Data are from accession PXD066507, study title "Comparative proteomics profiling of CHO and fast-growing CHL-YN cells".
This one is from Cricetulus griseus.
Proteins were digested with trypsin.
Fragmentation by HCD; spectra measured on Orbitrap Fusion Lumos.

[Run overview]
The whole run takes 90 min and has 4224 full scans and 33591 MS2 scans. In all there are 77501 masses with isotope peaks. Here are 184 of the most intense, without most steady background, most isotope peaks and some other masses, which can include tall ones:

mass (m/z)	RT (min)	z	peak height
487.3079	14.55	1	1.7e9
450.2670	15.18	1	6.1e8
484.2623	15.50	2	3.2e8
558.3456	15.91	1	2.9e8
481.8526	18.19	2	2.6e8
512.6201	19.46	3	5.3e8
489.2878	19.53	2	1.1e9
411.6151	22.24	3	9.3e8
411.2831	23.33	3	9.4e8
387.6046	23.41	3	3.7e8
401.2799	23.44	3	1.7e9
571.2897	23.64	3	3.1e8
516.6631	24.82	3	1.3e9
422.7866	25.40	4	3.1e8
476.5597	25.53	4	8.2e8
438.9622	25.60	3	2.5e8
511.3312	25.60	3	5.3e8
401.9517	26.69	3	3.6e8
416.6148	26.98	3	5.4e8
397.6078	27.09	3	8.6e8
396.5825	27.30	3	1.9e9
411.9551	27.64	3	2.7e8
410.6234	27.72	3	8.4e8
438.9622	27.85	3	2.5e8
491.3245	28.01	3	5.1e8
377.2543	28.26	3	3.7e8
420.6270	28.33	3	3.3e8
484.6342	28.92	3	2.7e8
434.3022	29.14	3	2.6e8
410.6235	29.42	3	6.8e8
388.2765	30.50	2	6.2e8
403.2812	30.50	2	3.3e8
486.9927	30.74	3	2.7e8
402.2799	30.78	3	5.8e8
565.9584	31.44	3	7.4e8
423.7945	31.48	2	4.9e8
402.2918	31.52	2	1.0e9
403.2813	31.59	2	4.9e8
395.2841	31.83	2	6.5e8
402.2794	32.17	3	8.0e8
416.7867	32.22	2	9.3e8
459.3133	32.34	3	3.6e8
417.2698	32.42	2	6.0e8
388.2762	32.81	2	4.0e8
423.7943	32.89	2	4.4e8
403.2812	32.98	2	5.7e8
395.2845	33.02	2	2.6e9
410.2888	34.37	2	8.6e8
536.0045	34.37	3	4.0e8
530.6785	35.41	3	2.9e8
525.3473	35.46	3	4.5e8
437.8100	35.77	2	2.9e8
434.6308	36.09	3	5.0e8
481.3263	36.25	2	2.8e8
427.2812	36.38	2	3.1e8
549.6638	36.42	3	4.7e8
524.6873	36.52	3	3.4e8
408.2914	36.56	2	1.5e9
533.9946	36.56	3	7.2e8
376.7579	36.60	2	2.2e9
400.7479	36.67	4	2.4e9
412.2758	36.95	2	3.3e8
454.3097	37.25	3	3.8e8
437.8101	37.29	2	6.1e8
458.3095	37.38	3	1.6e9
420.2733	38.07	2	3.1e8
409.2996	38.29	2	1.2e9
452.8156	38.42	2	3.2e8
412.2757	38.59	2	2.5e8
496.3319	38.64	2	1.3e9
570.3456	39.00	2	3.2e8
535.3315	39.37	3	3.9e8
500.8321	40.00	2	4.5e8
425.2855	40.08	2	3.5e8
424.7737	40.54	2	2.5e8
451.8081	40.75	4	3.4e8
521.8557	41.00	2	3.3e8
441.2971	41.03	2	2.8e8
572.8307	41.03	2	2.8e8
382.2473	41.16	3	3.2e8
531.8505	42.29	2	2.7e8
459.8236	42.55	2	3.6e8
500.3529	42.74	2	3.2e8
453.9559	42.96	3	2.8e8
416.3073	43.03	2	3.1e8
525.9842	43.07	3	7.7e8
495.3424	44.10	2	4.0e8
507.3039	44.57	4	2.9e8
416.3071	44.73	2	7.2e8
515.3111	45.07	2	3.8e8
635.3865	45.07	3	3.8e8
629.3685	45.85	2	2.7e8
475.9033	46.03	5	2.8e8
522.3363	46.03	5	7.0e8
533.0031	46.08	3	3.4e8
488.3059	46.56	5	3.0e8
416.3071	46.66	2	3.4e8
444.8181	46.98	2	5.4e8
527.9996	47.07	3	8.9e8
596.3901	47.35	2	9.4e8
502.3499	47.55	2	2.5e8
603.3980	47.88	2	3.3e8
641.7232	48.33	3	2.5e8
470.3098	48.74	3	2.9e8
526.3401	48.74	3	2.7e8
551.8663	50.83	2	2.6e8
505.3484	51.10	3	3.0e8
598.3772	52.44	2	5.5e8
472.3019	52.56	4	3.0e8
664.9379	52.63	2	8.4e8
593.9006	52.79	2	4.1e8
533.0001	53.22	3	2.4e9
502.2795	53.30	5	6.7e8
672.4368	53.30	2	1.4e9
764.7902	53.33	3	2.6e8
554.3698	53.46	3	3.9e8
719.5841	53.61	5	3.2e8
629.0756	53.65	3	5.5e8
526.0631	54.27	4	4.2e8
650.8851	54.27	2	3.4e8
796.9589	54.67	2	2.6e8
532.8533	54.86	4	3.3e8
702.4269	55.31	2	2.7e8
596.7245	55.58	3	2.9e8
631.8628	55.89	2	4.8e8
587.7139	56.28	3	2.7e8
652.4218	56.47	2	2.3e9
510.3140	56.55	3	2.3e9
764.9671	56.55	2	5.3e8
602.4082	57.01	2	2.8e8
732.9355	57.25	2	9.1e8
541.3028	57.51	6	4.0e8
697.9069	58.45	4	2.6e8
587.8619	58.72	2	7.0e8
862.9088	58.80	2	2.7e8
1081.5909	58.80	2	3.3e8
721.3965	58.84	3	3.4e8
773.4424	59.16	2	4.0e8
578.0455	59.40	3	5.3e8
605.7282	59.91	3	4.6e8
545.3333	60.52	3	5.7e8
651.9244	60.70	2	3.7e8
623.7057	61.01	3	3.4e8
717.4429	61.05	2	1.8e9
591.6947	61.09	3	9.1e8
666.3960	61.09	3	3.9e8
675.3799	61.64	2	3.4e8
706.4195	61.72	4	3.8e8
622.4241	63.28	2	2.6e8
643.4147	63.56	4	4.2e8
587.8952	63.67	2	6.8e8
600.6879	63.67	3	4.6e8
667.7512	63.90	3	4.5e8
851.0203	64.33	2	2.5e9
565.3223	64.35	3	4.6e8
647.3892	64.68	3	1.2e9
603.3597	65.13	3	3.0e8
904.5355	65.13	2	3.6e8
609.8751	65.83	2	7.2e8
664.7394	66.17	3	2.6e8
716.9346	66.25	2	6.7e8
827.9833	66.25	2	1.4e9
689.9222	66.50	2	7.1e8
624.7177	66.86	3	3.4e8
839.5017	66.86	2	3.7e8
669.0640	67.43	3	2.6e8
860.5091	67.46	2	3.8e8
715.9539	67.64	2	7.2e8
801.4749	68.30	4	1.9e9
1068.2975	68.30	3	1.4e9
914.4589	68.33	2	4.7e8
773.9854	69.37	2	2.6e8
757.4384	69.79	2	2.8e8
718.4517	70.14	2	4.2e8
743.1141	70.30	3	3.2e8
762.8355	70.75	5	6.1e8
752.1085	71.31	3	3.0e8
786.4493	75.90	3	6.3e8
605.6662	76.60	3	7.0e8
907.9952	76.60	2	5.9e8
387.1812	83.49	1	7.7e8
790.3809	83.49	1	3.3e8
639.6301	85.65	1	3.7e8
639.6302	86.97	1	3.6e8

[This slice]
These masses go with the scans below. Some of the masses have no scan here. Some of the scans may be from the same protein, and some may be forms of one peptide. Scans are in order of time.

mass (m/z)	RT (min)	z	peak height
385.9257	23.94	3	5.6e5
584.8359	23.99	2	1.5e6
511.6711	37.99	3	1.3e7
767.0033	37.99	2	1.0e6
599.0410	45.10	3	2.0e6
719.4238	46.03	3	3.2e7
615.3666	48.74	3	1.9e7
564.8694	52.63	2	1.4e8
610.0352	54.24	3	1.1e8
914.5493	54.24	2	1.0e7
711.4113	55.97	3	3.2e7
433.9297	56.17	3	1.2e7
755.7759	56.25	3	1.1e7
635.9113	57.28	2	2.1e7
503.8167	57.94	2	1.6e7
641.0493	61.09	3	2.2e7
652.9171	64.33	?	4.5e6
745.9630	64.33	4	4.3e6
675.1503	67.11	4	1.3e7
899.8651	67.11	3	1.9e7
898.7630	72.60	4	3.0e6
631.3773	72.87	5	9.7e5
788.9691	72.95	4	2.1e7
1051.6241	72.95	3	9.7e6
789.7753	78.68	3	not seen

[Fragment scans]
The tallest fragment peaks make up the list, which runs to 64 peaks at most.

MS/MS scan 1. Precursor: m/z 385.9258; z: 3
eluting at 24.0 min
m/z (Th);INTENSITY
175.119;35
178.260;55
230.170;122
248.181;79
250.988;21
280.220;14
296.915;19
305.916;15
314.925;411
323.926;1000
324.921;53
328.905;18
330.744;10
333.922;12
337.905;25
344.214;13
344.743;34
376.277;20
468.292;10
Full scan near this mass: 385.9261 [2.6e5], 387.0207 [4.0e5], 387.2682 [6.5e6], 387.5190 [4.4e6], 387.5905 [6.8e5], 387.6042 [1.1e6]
First choice: none found

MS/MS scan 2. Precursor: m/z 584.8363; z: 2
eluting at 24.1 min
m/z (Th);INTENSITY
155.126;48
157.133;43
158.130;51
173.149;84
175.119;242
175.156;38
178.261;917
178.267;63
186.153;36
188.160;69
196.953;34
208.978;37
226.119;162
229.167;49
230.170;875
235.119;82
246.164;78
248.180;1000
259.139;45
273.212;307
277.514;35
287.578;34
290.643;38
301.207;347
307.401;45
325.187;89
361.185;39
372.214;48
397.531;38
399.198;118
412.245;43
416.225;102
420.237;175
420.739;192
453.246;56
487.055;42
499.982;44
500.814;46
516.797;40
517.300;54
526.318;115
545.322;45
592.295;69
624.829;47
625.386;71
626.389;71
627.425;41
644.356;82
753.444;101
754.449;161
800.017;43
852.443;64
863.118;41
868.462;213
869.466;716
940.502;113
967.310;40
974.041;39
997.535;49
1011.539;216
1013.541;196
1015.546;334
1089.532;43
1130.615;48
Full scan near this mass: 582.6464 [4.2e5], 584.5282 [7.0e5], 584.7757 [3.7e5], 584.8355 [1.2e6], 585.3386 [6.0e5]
First choice: [+229.1629]-APQVQPSGR (95%)
Marked peaks: 175.119 [y1], 230.170 [intact tag], 273.212 [a1], 301.207 [b1], 399.198 [y4-NH3], 416.225 [y4], 526.318 [b3], 625.386 [b4], 753.444 [b5], 868.462 [y8]

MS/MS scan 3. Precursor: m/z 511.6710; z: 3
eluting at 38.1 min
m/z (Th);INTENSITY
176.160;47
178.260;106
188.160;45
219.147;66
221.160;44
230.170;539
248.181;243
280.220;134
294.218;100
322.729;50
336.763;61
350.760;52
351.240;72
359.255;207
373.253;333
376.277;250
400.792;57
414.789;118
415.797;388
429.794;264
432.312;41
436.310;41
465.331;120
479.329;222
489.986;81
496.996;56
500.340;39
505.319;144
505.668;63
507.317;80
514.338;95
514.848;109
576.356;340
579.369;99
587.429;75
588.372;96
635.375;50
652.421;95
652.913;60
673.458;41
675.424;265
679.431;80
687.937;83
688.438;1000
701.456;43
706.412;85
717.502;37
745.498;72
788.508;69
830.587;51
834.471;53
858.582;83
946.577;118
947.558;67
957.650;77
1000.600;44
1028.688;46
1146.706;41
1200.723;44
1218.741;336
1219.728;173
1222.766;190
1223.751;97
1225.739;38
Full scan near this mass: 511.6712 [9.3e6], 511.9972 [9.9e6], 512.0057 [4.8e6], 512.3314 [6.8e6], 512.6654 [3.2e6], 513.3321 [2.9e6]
First choice: [+229.1629]-K[+229.1629]GTIVAEK[+229.1629] (99%)
Marked peaks: 230.170 [intact tag], 294.218 [b1++], 322.729 [b2++], 373.253 [b3++], 376.277 [y1], 429.794 [b4++], 479.329 [b5++], 505.319 [y2], 505.668 [parent-H2O+++], 514.848 [b6++], 576.356 [y3], 579.369 [b7++], 587.429 [b1], 675.424 [y4], 717.502 [a3], 745.498 [b3], 788.508 [y5], 830.587 [a4], 858.582 [b4], 946.577 [y7], 957.650 [b5], 1028.688 [b6]
Probably co-isolated: [+229.1629]-K[+229.1629]LQAQMK[+229.1629], 3+, precursor 512.00. Ions: 507.317 [y2], 635.375 [y3], 706.412 [y4], 834.471 [y5], 947.558 [y6]

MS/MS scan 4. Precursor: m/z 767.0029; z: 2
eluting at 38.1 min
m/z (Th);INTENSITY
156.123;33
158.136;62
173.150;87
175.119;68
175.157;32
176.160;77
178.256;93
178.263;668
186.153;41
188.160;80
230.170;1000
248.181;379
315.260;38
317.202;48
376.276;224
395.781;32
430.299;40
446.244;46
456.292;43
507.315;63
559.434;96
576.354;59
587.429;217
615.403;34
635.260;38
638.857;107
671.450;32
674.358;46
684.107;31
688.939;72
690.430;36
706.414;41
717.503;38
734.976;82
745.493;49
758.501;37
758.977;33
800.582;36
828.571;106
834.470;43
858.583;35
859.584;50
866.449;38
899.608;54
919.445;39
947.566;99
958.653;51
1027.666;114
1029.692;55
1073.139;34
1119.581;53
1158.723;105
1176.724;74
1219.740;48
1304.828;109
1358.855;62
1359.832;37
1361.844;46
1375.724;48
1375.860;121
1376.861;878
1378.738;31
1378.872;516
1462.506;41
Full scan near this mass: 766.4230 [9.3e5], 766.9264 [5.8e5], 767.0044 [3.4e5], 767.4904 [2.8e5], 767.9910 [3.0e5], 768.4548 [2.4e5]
Same neutral mass as scan 3, at another charge and at about the same time. The peaks in common include that scan's b1, b3, b4, y1 and y3.
First choice: [+229.1629]-K[+229.1629]GTIVAEK[+229.1629] (90%)
Marked peaks: 230.170 [intact tag], 376.276 [y1], 559.434 [a1], 576.354 [y3], 587.429 [b1], 717.503 [a3], 745.493 [b3], 858.583 [b4]
Probably co-isolated: [+229.1629]-K[+229.1629]LQAQMK[+229.1629], 2+, precursor 767.49. Ions: 507.315 [y2], 706.414 [y4], 828.571 [b3], 834.470 [y5], 899.608 [b4], 1027.666 [b5]

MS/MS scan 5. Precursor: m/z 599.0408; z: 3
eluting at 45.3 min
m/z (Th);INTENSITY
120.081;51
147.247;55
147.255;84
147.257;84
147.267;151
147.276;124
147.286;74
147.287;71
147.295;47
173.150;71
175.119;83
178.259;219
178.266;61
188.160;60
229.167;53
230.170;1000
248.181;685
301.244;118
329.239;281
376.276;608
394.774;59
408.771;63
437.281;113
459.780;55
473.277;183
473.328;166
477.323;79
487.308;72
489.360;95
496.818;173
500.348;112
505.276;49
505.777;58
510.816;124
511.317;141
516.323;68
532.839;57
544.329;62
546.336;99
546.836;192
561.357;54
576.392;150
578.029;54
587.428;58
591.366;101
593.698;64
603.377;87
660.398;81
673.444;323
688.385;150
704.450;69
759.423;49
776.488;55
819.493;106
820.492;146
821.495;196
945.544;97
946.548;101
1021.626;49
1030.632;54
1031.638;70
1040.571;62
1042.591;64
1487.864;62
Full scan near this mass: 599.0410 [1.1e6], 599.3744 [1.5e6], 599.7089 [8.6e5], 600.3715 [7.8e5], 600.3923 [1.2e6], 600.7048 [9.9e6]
First choice: [+229.1629]-K[+229.1629]TQGFALNTK[+229.1629] (99%)
Marked peaks: 120.081 [Imm-F], 230.170 [intact tag], 376.276 [y1], 408.771 [b3++], 437.281 [b4++], 477.323 [y2], 510.816 [b5++], 511.317 [b5++ M+1], 546.336 [b6++], 587.428 [b1], 591.366 [y3], 704.450 [y4]

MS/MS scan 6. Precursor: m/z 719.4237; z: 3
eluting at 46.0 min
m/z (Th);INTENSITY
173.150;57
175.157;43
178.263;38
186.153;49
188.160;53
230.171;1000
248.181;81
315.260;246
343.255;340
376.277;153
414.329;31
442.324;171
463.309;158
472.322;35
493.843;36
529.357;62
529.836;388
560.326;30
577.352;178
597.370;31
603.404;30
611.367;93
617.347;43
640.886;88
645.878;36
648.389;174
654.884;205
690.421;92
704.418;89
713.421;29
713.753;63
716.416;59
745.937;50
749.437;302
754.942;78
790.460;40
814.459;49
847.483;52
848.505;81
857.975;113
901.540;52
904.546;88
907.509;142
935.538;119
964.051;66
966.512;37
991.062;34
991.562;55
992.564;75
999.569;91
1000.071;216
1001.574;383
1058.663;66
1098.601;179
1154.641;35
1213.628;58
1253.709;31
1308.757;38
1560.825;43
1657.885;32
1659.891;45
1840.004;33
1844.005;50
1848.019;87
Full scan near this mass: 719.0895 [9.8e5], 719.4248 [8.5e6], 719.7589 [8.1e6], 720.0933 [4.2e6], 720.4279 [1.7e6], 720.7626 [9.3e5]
First choice: [+229.1629]-IVSGK[+229.1629]DYSVTANSK[+229.1629] (99%)
Marked peaks: 230.171 [intact tag], 315.260 [a1], 343.255 [b1], 376.277 [y1], 414.329 [a2], 442.324 [b2], 463.309 [y2], 472.322 [b5++], 529.357 [b3], 529.836 [b6++], 560.326 [y3-NH3], 577.352 [y3], 611.367 [b7++], 617.347 [int SGK[+229.1629]D], 645.878 [b8-H2O++], 648.389 [y4], 654.884 [b8++], 704.418 [b9++], 713.421 [parent-H2O+++], 713.753 [parent-NH3+++], 745.937 [b10-H2O++], 749.437 [y5], 754.942 [b10++], 790.460 [b11++], 814.459 [y11++], 847.483 [b12++], 848.505 [y6], 857.975 [y12++], 907.509 [y13++], 935.538 [y7], 1058.663 [b6], 1098.601 [y8], 1213.628 [y9], 1308.757 [b8]

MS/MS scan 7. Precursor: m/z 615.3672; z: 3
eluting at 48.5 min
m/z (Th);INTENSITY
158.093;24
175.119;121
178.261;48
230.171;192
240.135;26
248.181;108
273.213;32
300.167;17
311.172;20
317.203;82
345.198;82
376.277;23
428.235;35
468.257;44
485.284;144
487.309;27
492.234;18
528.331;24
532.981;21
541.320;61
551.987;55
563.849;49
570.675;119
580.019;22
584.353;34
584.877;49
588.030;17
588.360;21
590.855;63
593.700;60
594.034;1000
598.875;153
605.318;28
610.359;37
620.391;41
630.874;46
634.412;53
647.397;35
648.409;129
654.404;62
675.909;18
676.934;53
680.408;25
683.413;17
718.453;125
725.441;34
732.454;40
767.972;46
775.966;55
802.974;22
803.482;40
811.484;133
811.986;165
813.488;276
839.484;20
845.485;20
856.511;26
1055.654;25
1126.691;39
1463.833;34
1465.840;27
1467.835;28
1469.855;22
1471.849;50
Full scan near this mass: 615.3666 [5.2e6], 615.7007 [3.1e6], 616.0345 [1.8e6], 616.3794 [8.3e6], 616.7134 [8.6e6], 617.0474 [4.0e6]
First choice: [+229.1629]-DM[+15.9949]LLANK[+229.1629]VPAAAR (99%)
Marked peaks: 158.093 [y1-NH3], 175.119 [y1], 230.171 [intact tag], 300.167 [y3-NH3], 317.203 [a1], 345.198 [b1], 428.235 [b2-CH4SO], 468.257 [y5-NH3], 485.284 [y5], 492.234 [b2], 528.331 [y8++], 541.320 [b3-CH4SO], 563.849 [y9++], 584.353 [y6], 594.034 [parent-CH4SO+++], 605.318 [b3], 620.391 [y10++], 630.874 [b7++], 654.404 [b4-CH4SO], 676.934 [y11++], 680.408 [b8++], 725.441 [b5-CH4SO], 839.484 [b6-CH4SO], 1055.654 [y8], 1126.691 [y9]

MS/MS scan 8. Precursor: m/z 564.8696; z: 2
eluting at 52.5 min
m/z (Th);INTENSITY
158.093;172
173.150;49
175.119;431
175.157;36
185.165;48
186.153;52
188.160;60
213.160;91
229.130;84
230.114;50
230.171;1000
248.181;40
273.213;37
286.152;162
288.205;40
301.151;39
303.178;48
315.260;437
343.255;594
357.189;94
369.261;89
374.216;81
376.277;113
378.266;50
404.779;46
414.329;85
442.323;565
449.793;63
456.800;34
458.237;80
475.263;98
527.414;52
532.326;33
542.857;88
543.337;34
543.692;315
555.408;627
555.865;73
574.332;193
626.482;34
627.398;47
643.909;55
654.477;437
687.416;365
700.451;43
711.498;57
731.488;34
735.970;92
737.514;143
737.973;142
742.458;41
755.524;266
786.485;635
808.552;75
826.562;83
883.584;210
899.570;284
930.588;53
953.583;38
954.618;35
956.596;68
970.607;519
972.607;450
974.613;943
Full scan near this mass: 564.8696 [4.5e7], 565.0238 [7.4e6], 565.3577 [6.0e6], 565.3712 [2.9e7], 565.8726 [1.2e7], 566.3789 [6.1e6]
First choice: [+229.1629]-LVIVTAGAR (98%)
Marked peaks: 158.093 [y1-NH3], 175.119 [y1], 185.165 [int VI-CO], 213.160 [int VI], 229.130 [y2-NH3], 230.114 [int TAG], 230.171 [intact tag], 286.152 [y3-NH3], 301.151 [int TAGA], 303.178 [y3], 315.260 [a1], 343.255 [b1], 357.189 [y4-NH3], 374.216 [y4], 414.329 [a2], 442.323 [b2], 458.237 [y5-NH3], 475.263 [y5], 527.414 [a3], 555.408 [b3], 555.865 [parent-H2O++], 574.332 [y6], 626.482 [a4], 654.477 [b4], 687.416 [y7], 737.514 [b5-H2O], 755.524 [b5], 786.485 [y8], 808.552 [b6-H2O], 826.562 [b6], 883.584 [b7], 954.618 [b8]

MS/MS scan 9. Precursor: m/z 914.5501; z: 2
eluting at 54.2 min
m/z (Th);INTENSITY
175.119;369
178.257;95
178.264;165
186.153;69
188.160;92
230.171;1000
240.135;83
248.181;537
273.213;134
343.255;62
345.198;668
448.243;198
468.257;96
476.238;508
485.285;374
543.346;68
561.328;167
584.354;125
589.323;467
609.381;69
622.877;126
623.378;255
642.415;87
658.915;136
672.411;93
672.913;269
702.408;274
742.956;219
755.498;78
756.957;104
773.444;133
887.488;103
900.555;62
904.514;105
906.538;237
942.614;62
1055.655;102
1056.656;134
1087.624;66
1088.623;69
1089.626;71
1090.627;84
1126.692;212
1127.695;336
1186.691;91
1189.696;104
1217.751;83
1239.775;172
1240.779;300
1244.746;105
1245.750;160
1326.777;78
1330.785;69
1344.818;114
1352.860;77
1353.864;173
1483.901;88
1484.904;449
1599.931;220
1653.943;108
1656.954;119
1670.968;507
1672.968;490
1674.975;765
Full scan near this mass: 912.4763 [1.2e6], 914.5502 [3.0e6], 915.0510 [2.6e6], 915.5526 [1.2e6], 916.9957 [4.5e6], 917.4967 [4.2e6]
Relative to scan 7, the neutral mass is about 15.99 Da lighter. Shared peaks include that scan's b1, y1, y5, y6, y8 and y9. Moved by the same mass, divided by the ion's charge: that scan's b2 to 476.238, b3 to 589.323, b7++ to 622.877, b8++ to 672.411.
First choice: [+229.1629]-DMLLANK[+229.1629]VPAAAR (99%)
Marked peaks: 175.119 [y1], 230.171 [intact tag], 240.135 [int PAA], 345.198 [b1], 448.243 [a2], 468.257 [y5-NH3], 476.238 [b2], 485.285 [y5], 543.346 [int ANK[+229.1629]], 561.328 [a3], 584.354 [y6], 589.323 [b3], 622.877 [b7++], 642.415 [int ANK[+229.1629]V], 672.411 [b8++], 702.408 [b4], 773.444 [b5], 887.488 [b6], 1055.655 [y8], 1126.692 [y9], 1239.775 [y10], 1244.746 [b7], 1326.777 [b8-NH3], 1352.860 [y11], 1483.901 [y12]

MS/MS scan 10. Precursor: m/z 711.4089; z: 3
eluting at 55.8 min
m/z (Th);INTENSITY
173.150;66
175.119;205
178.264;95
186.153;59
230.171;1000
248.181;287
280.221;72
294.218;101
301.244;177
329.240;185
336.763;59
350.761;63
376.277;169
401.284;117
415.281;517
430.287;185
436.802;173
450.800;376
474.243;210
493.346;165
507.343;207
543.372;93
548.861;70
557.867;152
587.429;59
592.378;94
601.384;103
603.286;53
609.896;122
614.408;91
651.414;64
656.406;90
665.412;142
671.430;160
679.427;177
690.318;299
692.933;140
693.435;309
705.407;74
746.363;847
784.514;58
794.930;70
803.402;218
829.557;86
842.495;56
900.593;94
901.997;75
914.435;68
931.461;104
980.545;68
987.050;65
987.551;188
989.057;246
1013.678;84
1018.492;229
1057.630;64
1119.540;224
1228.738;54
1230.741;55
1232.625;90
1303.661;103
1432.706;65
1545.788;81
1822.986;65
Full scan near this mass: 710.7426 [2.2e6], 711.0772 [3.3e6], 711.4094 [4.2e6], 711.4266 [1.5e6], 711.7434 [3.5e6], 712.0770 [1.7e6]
First choice: [+229.1629]-K[+229.1629]LEALTSQLSEGNQR (99%)
Marked peaks: 175.119 [y1], 230.171 [intact tag], 294.218 [b1++], 350.761 [b2++], 415.281 [b3++], 450.800 [b4++], 474.243 [y4], 507.343 [b5++], 548.861 [b6-H2O++], 557.867 [b6++], 587.429 [b1], 592.378 [b7-H2O++], 601.384 [b7++], 603.286 [y5], 656.406 [b8-H2O++], 665.412 [b8++], 690.318 [y6], 705.407 [parent-H2O+++], 803.402 [y7], 829.557 [b3], 900.593 [b4], 914.435 [y8-NH3], 931.461 [y8], 1013.678 [b5], 1018.492 [y9], 1119.540 [y10], 1232.625 [y11], 1303.661 [y12], 1432.706 [y13], 1545.788 [y14]
Probably co-isolated: [+229.1629]-VTIAGLAGK[+229.1629]DPVQC[+57.0215]SR, 3+, precursor 710.74. Ions: 430.287 [b2], 543.372 [b3], 614.408 [b4], 671.430 [b5], 746.363 [y6], 784.514 [b6]

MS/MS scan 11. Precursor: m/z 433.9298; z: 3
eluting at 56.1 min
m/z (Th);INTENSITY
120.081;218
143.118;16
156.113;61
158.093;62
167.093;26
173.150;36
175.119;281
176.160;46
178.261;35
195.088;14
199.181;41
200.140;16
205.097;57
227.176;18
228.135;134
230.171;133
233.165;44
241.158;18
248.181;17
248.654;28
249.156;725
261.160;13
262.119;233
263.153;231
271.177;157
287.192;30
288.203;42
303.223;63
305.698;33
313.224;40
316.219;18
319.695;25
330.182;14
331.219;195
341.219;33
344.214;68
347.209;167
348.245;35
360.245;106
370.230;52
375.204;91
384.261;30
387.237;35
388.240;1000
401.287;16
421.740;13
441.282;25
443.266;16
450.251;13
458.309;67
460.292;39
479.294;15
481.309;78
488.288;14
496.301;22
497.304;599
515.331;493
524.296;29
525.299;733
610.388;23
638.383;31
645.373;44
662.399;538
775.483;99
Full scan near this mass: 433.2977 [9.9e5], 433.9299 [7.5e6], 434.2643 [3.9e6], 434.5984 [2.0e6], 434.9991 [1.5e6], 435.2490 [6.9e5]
First choice: [+229.1629]-TGHLFGGLIR (99%)
Marked peaks: 120.081 [Imm-F], 158.093 [y1-NH3], 167.093 [int GH-CO], 175.119 [y1], 195.088 [int GH], 199.181 [int LI-CO], 205.097 [int FG], 227.176 [int LI], 228.135 [int GGL], 230.171 [intact tag], 233.165 [int LF-CO], 261.160 [int LF], 262.119 [int FGG], 263.153 [b3++], 271.177 [y2-NH3], 288.203 [y2], 303.223 [a1], 319.695 [b4++], 331.219 [b1], 341.219 [int GGLI], 360.245 [a2], 370.230 [b2-H2O], 375.204 [int LFGG], 384.261 [y3-NH3], 388.240 [b2], 401.287 [y3], 421.740 [b6++], 441.282 [y4-NH3], 450.251 [b7++], 458.309 [y4], 497.304 [a3], 515.331 [y5], 525.299 [b3], 610.388 [a4], 638.383 [b4], 645.373 [y6-NH3], 662.399 [y6], 775.483 [y7]

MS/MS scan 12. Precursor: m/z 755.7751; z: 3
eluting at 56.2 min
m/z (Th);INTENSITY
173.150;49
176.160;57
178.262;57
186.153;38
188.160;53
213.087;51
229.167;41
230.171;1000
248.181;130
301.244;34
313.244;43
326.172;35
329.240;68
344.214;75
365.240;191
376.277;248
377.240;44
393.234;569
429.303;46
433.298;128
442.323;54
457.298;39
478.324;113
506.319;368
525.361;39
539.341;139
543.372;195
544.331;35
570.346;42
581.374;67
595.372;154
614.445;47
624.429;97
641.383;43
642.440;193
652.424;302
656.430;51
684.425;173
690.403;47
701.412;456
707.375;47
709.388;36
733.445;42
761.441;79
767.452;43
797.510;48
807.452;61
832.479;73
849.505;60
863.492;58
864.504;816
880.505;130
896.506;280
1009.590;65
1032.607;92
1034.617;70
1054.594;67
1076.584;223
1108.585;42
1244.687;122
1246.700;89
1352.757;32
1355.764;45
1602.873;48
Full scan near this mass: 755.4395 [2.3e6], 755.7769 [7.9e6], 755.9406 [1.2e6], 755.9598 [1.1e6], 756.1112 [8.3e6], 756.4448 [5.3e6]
First choice: [+229.1629]-YLPSAAK[+229.1629]PDPDLYK[+229.1629] (99%)
Marked peaks: 213.087 [int PD], 230.171 [intact tag], 326.172 [int PDL], 365.240 [a1], 376.277 [y1], 393.234 [b1], 429.303 [int AK[+229.1629]], 478.324 [a2], 506.319 [b2], 539.341 [y2], 570.346 [int K[+229.1629]PD], 595.372 [b7++], 641.383 [int AK[+229.1629]PD], 652.424 [y3], 684.425 [int PSAAK[+229.1629]], 690.403 [b4], 701.412 [b9++], 733.445 [a5], 761.441 [b5], 767.452 [y4], 807.452 [b11++], 832.479 [b6], 864.504 [y5], 880.505 [y12++], 1076.584 [y7]

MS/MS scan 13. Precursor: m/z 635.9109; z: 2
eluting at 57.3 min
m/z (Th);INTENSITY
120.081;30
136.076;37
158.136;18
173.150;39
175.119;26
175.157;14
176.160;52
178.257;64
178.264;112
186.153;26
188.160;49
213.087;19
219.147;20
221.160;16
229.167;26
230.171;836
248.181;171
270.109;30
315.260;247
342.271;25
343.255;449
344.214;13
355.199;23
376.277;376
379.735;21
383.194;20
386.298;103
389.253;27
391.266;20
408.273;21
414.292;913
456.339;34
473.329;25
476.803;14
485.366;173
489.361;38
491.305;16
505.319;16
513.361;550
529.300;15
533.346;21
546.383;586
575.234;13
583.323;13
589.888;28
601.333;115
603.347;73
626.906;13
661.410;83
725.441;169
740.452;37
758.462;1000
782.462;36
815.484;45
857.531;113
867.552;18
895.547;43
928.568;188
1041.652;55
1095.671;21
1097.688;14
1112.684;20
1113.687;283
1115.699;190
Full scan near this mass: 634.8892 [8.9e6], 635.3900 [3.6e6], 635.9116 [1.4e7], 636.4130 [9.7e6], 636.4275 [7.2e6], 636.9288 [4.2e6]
First choice: [+229.1629]-LAVPDGLK[+229.1629] (99%)
Marked peaks: 213.087 [int PD], 230.171 [intact tag], 270.109 [int PDG], 315.260 [a1], 343.255 [b1], 376.277 [y1], 379.735 [y5++], 383.194 [int AVPD], 386.298 [a2], 414.292 [b2], 485.366 [a3], 489.361 [y2], 513.361 [b3], 546.383 [y3], 626.906 [parent-H2O++], 661.410 [y4], 725.441 [b5], 740.452 [y5-H2O], 758.462 [y5], 782.462 [b6], 857.531 [y6], 867.552 [a7], 895.547 [b7], 928.568 [y7]

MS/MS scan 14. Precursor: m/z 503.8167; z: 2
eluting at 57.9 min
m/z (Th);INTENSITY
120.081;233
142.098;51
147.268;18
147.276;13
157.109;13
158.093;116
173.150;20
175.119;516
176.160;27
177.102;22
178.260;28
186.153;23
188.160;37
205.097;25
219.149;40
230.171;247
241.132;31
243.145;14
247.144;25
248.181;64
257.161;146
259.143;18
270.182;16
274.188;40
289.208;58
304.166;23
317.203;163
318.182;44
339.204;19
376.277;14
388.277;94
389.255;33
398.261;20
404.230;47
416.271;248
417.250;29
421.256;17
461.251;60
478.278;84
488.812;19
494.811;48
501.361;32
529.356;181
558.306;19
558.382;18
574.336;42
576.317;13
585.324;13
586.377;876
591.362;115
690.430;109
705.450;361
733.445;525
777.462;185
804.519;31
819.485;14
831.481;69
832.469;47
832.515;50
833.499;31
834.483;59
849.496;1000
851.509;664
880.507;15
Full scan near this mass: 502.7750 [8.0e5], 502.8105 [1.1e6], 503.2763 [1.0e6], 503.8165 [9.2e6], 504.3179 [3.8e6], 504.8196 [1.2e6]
First choice: [+229.1629]-SVLGFVR (99%)
Marked peaks: 120.081 [Imm-F], 157.109 [y1-H2O], 158.093 [y1-NH3], 175.119 [y1], 177.102 [int GF-CO], 205.097 [int GF], 219.149 [int FV-CO], 230.171 [intact tag], 247.144 [int FV], 257.161 [y2-NH3], 270.182 [int VLG], 274.188 [y2], 289.208 [a1], 304.166 [int GFV], 317.203 [b1], 318.182 [int LGF], 388.277 [a2], 398.261 [b2-H2O], 404.230 [y3-NH3], 416.271 [b2], 417.250 [int VLGF], 421.256 [y3], 461.251 [y4-NH3], 478.278 [y4], 494.811 [parent-H2O++], 501.361 [a3], 529.356 [b3], 558.382 [a4], 574.336 [y5-NH3], 586.377 [b4], 591.362 [y5], 690.430 [y6], 705.450 [a5], 733.445 [b5], 804.519 [a6], 832.515 [b6]

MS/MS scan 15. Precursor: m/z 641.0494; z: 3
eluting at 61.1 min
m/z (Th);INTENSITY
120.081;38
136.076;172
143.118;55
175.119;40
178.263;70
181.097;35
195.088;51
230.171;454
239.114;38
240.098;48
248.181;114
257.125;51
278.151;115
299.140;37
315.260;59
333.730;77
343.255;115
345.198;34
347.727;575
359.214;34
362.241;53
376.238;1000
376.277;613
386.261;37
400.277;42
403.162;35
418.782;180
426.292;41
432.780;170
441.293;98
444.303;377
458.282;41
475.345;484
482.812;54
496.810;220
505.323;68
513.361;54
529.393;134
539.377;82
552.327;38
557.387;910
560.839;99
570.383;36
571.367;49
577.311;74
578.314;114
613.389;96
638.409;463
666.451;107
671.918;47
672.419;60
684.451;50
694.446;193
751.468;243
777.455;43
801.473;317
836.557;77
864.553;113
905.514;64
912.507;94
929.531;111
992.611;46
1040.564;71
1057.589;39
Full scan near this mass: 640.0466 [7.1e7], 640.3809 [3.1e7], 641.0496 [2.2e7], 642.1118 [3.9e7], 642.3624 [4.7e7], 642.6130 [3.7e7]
First choice: [+229.1629]-LTLHGLQQYYVK[+229.1629] (99%)
Marked peaks: 136.076 [Imm-Y], 195.088 [int HG], 230.171 [intact tag], 257.125 [int QQ], 315.260 [a1], 343.255 [b1], 347.727 [b4++], 376.238 [b5++], 376.277 [y1], 426.292 [b2-H2O], 432.780 [b6++], 444.303 [b2], 475.345 [y2], 496.810 [b7++], 529.393 [a3], 539.377 [b3-H2O], 552.327 [b8-NH3++], 557.387 [b3], 560.839 [b8++], 638.409 [y3], 666.451 [a4], 694.446 [b4], 751.468 [b5], 801.473 [y4], 836.557 [a6], 864.553 [b6], 912.507 [y5-NH3], 929.531 [y5], 992.611 [b7], 1040.564 [y6-NH3], 1057.589 [y6]

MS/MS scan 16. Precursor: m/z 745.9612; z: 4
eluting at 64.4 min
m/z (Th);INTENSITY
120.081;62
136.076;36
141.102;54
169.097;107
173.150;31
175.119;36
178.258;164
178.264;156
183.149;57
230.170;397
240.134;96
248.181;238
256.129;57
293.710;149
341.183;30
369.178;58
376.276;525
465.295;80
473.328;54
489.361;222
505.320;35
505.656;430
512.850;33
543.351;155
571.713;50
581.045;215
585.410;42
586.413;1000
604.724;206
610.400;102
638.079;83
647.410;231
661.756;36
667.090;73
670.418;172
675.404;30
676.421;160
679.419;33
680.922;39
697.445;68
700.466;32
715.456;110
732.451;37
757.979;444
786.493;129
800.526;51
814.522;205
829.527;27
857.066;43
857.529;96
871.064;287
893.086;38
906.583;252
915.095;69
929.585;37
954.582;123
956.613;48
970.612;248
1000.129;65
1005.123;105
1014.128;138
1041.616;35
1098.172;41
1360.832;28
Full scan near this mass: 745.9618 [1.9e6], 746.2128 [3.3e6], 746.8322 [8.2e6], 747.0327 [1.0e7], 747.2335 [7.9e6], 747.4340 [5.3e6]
First choice: [+229.1629]-K[+229.1629]VNEIK[+229.1629]DILAQSPAAEPLK[+229.1629] (99%)
Marked peaks: 141.102 [int PA-CO], 169.097 [int PA], 230.170 [intact tag], 240.134 [int PAA], 256.129 [int SPA], 293.710 [y3++], 369.178 [int PAAE], 376.276 [y1], 465.295 [b4++], 489.361 [y2], 505.656 [b7+++], 543.351 [b8+++], 581.045 [b9+++], 586.413 [y3], 604.724 [b10+++], 647.410 [b11+++], 676.421 [b12+++], 697.445 [y4-H2O], 700.466 [b6++], 715.456 [y4], 732.451 [b14+++], 757.979 [b7++], 786.493 [y5], 814.522 [b8++], 857.529 [y6], 871.064 [b9++], 906.583 [b10++], 929.585 [b4], 954.582 [y7], 970.612 [b11++], 1005.123 [b12-H2O++], 1014.128 [b12++], 1041.616 [y8], 1098.172 [b14++]

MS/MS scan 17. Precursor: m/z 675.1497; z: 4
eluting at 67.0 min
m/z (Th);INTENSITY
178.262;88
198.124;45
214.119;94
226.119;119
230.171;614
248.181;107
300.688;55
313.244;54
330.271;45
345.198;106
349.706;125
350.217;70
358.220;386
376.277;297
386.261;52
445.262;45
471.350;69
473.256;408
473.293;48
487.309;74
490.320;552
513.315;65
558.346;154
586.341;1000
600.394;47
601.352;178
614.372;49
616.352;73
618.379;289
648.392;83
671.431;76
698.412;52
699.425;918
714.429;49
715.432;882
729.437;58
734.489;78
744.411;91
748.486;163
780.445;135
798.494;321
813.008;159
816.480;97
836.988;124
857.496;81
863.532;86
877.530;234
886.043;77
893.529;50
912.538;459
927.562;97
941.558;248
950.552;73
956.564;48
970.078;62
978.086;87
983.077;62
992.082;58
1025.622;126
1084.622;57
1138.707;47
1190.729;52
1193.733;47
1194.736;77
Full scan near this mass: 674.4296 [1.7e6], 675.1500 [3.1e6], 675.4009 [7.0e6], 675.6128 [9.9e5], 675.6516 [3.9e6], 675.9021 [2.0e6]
First choice: [+229.1629]-DQLIVNLLK[+229.1629]EEQTPQNK[+229.1629] (99%)
Marked peaks: 198.124 [int PQ-CO], 214.119 [int VN], 226.119 [int PQ], 230.171 [intact tag], 345.198 [b1], 349.706 [y4-NH3++], 358.220 [y4++], 376.277 [y1], 445.262 [a2], 471.350 [int LK[+229.1629]], 473.256 [b2], 473.293 [y2-NH3], 487.309 [int K[+229.1629]E], 490.320 [y2], 558.346 [a3], 586.341 [b3], 600.394 [int LK[+229.1629]E], 601.352 [y3-NH3], 616.352 [int K[+229.1629]EE], 618.379 [y3], 671.431 [a4], 698.412 [y4-NH3], 699.425 [b4], 715.432 [y4], 729.437 [int LK[+229.1629]EE], 744.411 [int K[+229.1629]EEQ], 748.486 [b9++], 780.445 [y9++], 798.494 [b5], 813.008 [b10++], 816.480 [y5], 836.988 [y10++], 877.530 [b11++], 893.529 [y11++], 912.538 [b6], 941.558 [b12++], 950.552 [y12++], 983.077 [b13-H2O++], 992.082 [b13++], 1025.622 [b7], 1138.707 [b8]

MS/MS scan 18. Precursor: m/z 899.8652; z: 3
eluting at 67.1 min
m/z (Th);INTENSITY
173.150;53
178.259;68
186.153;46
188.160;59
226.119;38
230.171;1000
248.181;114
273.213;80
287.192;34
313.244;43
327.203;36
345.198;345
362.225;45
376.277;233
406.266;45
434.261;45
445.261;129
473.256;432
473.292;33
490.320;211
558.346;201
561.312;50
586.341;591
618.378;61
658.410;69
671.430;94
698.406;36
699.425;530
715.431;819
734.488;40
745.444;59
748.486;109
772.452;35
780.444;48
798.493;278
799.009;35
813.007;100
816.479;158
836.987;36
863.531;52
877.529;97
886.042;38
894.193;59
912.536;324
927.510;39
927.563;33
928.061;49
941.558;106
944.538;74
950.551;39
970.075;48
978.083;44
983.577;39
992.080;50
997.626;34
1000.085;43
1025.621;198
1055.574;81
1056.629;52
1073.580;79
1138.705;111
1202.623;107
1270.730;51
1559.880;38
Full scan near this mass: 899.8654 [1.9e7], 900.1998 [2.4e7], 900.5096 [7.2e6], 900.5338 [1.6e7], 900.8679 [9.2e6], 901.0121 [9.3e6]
The same neutral mass as scan 17, at another charge and at about the same time. The peaks in common include that scan's y1, y2, y3, y4, y5, y9++, y10++ and y12++.
First choice: [+229.1629]-DQLIVNLLK[+229.1629]EEQTPQNK[+229.1629] (99%)
Marked peaks: 226.119 [int PQ], 230.171 [intact tag], 327.203 [int IVN], 345.198 [b1], 376.277 [y1], 445.261 [a2], 473.256 [b2], 473.292 [y2-NH3], 490.320 [y2], 558.346 [a3], 586.341 [b3], 618.378 [y3], 671.430 [a4], 698.406 [y4-NH3], 699.425 [b4], 715.431 [y4], 748.486 [b9++], 780.444 [y9++], 798.493 [b5], 813.007 [b10++], 816.479 [y5], 836.987 [y10++], 877.529 [b11++], 894.193 [parent-NH3+++], 912.536 [b6], 927.510 [y6-NH3], 941.558 [b12++], 944.538 [y6], 950.551 [y12++], 983.577 [b13-NH3++], 992.080 [b13++], 997.626 [a7], 1000.085 [y13++], 1025.621 [b7], 1055.574 [y7-H2O], 1056.629 [y14++], 1073.580 [y7], 1138.705 [b8], 1202.623 [y8], 1559.880 [y9]

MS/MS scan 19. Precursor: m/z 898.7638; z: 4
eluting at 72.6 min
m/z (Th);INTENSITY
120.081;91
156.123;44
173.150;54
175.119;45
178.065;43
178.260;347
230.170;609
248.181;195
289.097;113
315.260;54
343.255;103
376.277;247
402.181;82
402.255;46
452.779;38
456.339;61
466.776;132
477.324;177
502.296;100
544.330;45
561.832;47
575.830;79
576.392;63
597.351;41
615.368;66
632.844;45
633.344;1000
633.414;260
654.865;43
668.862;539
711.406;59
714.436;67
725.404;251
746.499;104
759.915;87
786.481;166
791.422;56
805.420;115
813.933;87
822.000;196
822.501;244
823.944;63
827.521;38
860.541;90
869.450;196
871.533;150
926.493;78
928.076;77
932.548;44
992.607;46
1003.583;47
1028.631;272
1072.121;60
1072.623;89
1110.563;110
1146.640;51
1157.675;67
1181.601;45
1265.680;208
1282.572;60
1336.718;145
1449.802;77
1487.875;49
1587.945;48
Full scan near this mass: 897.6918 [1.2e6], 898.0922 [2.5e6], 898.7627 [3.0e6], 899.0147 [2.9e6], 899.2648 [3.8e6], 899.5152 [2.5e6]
First choice: [+229.1629]-SK[+229.1629]EEAFDAIC[+57.0215]QLVAGK[+229.1629]EPANLGVTK[+229.1629] (99%)
Marked peaks: 120.081 [Imm-F], 230.170 [intact tag], 289.097 [int C[+57.0215]Q], 376.277 [y1], 402.181 [int IC[+57.0215]Q], 402.255 [b3++], 466.776 [b4++], 477.324 [y2], 502.296 [b5++], 544.330 [int GK[+229.1629]E], 575.830 [b6++], 576.392 [y3], 615.368 [int AGK[+229.1629]E], 633.344 [b7++], 633.414 [y4], 668.862 [b8++], 725.404 [b9++], 746.499 [y5], 786.481 [y11++], 805.420 [b10++], 822.000 [y12++], 822.501 [y12++ M+1], 860.541 [y6], 869.450 [b11++], 871.533 [y13++], 928.076 [y14++], 932.548 [b4], 1003.583 [b5], 1028.631 [y8], 1072.121 [y16++], 1072.623 [y16++ M+1], 1157.675 [y9], 1265.680 [b7], 1336.718 [b8], 1449.802 [b9]

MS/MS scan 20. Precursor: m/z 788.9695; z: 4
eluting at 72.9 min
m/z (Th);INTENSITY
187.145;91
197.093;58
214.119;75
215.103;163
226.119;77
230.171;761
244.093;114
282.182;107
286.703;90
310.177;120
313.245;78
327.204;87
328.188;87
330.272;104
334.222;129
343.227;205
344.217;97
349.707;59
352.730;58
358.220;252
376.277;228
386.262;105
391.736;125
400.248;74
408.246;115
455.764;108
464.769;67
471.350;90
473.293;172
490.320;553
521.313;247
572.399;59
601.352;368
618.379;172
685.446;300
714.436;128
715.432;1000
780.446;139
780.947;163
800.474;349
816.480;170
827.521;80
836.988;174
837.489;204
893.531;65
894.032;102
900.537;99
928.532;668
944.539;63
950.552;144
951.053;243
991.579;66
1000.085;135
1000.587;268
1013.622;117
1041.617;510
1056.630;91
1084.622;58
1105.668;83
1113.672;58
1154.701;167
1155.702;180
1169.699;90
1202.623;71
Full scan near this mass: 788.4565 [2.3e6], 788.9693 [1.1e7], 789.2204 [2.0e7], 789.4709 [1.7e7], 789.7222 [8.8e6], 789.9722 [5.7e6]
Compared with scan 18, the neutral mass is about 455.28 Da heavier. Recurring here: that scan's y5, y6, y8, y9++, y10++, y12++, y13++ and y14++. Moved by the same mass: that scan's b1 to 800.474 (b5 here), b2 to 928.532 (b6 here), b3 to 1041.617 (b7 here), b4 to 1154.701 (b8 here).
First choice: [+42.0106]-ATLK[+229.1629]DQLIVNLLK[+229.1629]EEQTPQNK[+229.1629] (99%)
Marked peaks: 197.093 [b2-H2O], 214.119 [int VN], 215.103 [b2], 226.119 [int PQ], 230.171 [intact tag], 244.093 [int DQ], 310.177 [b3-H2O], 327.204 [int IVN], 328.188 [b3], 334.222 [b4-H2O++], 343.227 [b4++], 349.707 [y4-NH3++], 358.220 [y4++], 376.277 [y1], 391.736 [b5-H2O++], 455.764 [b6-H2O++], 464.769 [b6++], 471.350 [int LK[+229.1629]], 473.293 [y2-NH3], 490.320 [y2], 521.313 [b7++], 572.399 [int TLK[+229.1629]], 601.352 [y3-NH3], 618.379 [y3], 685.446 [b4], 714.436 [int LK[+229.1629]DQ], 715.432 [y4], 780.446 [y9++], 780.947 [y9++ M+1], 800.474 [b5], 816.480 [y5], 836.988 [y10++], 837.489 [y10++ M+1], 893.531 [y11++], 894.032 [y11++ M+1], 900.537 [a6], 928.532 [b6], 944.539 [y6], 950.552 [y12++], 951.053 [y12++ M+1], 991.579 [y13-NH3++], 1000.085 [y13++], 1000.587 [y13++ M+1], 1013.622 [a7], 1041.617 [b7], 1056.630 [y14++], 1154.701 [b8], 1155.702 [b8 M+1], 1202.623 [y8]

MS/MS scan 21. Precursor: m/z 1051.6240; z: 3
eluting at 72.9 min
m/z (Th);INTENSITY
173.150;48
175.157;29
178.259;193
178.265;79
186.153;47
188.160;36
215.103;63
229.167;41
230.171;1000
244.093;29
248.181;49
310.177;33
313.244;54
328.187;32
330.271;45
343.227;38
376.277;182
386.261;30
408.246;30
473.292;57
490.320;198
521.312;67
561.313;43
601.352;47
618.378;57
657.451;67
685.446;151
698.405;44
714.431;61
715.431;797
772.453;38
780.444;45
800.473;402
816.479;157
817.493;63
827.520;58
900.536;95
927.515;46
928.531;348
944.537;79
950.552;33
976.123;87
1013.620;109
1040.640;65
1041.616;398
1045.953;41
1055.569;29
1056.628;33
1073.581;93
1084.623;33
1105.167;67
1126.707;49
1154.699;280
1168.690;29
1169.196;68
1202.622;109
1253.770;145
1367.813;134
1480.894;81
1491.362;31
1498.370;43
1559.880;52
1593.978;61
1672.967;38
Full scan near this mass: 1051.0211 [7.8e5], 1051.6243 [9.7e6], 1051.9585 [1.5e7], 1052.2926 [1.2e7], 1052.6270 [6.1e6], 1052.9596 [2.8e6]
The same neutral mass as scan 20, in a different charge state and at about the same time. The peaks in common include that scan's y3, y4, y5, y6, y8, y9++, y12++ and y14++.
First choice: [+42.0106]-ATLK[+229.1629]DQLIVNLLK[+229.1629]EEQTPQNK[+229.1629] (99%)
Marked peaks: 215.103 [b2], 230.171 [intact tag], 244.093 [int DQ], 310.177 [b3-H2O], 328.187 [b3], 343.227 [b4++], 376.277 [y1], 473.292 [y2-NH3], 490.320 [y2], 521.312 [b7++], 601.352 [y3-NH3], 618.378 [y3], 657.451 [a4], 685.446 [b4], 698.405 [y4-NH3], 714.431 [int LK[+229.1629]DQ], 715.431 [y4], 780.444 [y9++], 800.473 [b5], 816.479 [y5], 900.536 [a6], 927.515 [y6-NH3], 928.531 [b6], 944.537 [y6], 950.552 [y12++], 976.123 [b13++], 1013.620 [a7], 1040.640 [b14++], 1041.616 [b7], 1045.953 [parent-NH3+++], 1055.569 [y7-H2O], 1056.628 [y14++], 1073.581 [y7], 1105.167 [b15++], 1126.707 [a8], 1154.699 [b8], 1168.690 [y16-NH3++], 1169.196 [b16++], 1202.622 [y8], 1253.770 [b9], 1367.813 [b10], 1480.894 [b11], 1559.880 [y9], 1593.978 [b12], 1672.967 [y10]

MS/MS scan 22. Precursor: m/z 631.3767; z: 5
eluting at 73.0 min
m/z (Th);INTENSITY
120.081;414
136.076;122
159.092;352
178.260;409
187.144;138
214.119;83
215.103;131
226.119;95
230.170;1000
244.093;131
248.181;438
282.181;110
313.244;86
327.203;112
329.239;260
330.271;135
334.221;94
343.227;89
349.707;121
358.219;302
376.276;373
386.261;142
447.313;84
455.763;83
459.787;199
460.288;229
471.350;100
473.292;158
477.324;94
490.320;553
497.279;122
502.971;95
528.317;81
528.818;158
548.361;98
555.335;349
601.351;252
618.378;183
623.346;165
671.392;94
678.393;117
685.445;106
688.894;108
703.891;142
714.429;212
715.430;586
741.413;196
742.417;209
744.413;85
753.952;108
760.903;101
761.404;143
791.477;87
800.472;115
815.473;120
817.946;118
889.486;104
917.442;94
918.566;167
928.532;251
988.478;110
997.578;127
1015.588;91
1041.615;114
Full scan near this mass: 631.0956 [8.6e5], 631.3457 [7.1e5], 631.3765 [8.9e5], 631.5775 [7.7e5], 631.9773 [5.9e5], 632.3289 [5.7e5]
The same neutral mass as scan 20, at another charge and at about the same time. Shared peaks include scan 20's b5, b6, b7, y1, y2, y3, y4 and y4++.
First choice: [+42.0106]-ATLK[+229.1629]DQLIVNLLK[+229.1629]EEQTPQNK[+229.1629] (90%)
Marked peaks: 215.103 [b2], 230.170 [intact tag], 327.203 [int IVN], 334.221 [b4-H2O++], 343.227 [b4++], 349.707 [y4-NH3++], 358.219 [y4++], 376.276 [y1], 455.763 [b6-H2O++], 473.292 [y2-NH3], 490.320 [y2], 601.351 [y3-NH3], 618.378 [y3], 685.445 [b4], 715.430 [y4], 744.413 [int K[+229.1629]EEQ], 800.472 [b5], 928.532 [b6], 1041.615 [b7]

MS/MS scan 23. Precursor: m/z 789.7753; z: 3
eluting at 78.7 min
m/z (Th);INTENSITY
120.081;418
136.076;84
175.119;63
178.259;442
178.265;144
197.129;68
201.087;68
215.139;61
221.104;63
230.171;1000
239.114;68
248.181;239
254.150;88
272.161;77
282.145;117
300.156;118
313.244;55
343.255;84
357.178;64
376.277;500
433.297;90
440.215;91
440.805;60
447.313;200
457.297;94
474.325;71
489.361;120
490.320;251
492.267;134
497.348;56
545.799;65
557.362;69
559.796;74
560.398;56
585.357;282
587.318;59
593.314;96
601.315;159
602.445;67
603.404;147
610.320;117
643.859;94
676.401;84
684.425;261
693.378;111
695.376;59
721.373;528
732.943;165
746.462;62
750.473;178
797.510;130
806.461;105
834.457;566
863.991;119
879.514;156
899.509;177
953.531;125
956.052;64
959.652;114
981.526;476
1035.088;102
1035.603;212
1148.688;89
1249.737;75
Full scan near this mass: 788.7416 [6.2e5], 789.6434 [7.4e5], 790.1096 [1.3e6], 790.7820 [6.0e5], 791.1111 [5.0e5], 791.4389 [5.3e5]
First choice: [+229.1629]-FDTQLFHTIGVEFLNK[+229.1629] (99%)
Marked peaks: 120.081 [Imm-F], 197.129 [int TI-H2O], 215.139 [int TI], 221.104 [int HT-H2O], 230.171 [intact tag], 239.114 [int HT], 254.150 [int TIG-H2O], 272.161 [int TIG], 376.277 [y1], 490.320 [y2], 492.267 [b2], 559.796 [b7++], 593.314 [b3], 601.315 [b8-H2O++], 603.404 [y3], 610.320 [b8++], 693.378 [a4], 695.376 [b10++], 721.373 [b4], 750.473 [y4], 806.461 [a5], 834.457 [b5], 879.514 [y5], 953.531 [a6], 981.526 [b6], 1035.603 [y7], 1148.688 [y8], 1249.737 [y9]

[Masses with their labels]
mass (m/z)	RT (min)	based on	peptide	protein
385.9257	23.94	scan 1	not assigned	-
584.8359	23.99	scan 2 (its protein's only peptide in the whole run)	[+229.1629]-APQVQPSGR	Fam8a1 (rests on one peptide)
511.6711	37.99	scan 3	[+229.1629]-K[+229.1629]GTIVAEK[+229.1629]	Coronin (A0A061IEP7)
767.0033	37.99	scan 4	[+229.1629]-K[+229.1629]GTIVAEK[+229.1629]	Coronin (A0A061IEP7)
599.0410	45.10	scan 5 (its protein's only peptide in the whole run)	[+229.1629]-K[+229.1629]TQGFALNTK[+229.1629]	WD repeat-containing protein 75 (A0A061ID83) (rests on one peptide)
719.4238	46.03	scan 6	[+229.1629]-IVSGK[+229.1629]DYSVTANSK[+229.1629]	L-lactate dehydrogenase (G3I255)
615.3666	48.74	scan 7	[+229.1629]-DM[+15.9949]LLANK[+229.1629]VPAAAR	Rplp0
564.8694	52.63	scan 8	[+229.1629]-LVIVTAGAR	L-lactate dehydrogenase (G3I255)
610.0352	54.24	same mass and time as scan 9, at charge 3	[+229.1629]-DMLLANK[+229.1629]VPAAAR	Rplp0
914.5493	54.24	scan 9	[+229.1629]-DMLLANK[+229.1629]VPAAAR	Rplp0
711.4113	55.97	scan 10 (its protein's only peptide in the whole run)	[+229.1629]-K[+229.1629]LEALTSQLSEGNQR	Mnd1 (rests on one peptide)
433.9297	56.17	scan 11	[+229.1629]-TGHLFGGLIR	Slc4a1
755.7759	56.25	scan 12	[+229.1629]-YLPSAAK[+229.1629]PDPDLYK[+229.1629]	Slc4a1
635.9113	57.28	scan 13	[+229.1629]-LAVPDGLK[+229.1629]	Slc4a1
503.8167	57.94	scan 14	[+229.1629]-SVLGFVR	Slc4a1
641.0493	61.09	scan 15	[+229.1629]-LTLHGLQQYYVK[+229.1629]	Ddx39b
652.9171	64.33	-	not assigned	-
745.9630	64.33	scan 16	[+229.1629]-K[+229.1629]VNEIK[+229.1629]DILAQSPAAEPLK[+229.1629]	Laminin subunit beta-1 (A0A061I094)
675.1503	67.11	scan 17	[+229.1629]-DQLIVNLLK[+229.1629]EEQTPQNK[+229.1629]	L-lactate dehydrogenase (G3I255)
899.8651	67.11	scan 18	[+229.1629]-DQLIVNLLK[+229.1629]EEQTPQNK[+229.1629]	L-lactate dehydrogenase (G3I255)
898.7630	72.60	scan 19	[+229.1629]-SK[+229.1629]EEAFDAIC[+57.0215]QLVAGK[+229.1629]EPANLGVTK[+229.1629]	Tubulin polymerization-promoting protein family member 3 (A0A061IAD3)
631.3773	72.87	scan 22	[+42.0106]-ATLK[+229.1629]DQLIVNLLK[+229.1629]EEQTPQNK[+229.1629]	L-lactate dehydrogenase (G3I255)
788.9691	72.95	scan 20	[+42.0106]-ATLK[+229.1629]DQLIVNLLK[+229.1629]EEQTPQNK[+229.1629]	L-lactate dehydrogenase (G3I255)
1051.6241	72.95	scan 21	[+42.0106]-ATLK[+229.1629]DQLIVNLLK[+229.1629]EEQTPQNK[+229.1629]	L-lactate dehydrogenase (G3I255)
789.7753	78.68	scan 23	[+229.1629]-FDTQLFHTIGVEFLNK[+229.1629]	Rab9a

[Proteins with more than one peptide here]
- Scans 6, 8, 17, 18, 20, 21 and 22: 4 peptides of L-lactate dehydrogenase (I79_017480, G3I255). These scans cover residues 31-51 and 106-128 of its 382 residues.
- Scans 11, 12, 13 and 14: 4 peptides of Anion exchange protein (Slc4a1, A0A8C2NAJ7). These scans cover residues 248-254, 355-368, 389-398 and 645-652 of its 919 residues.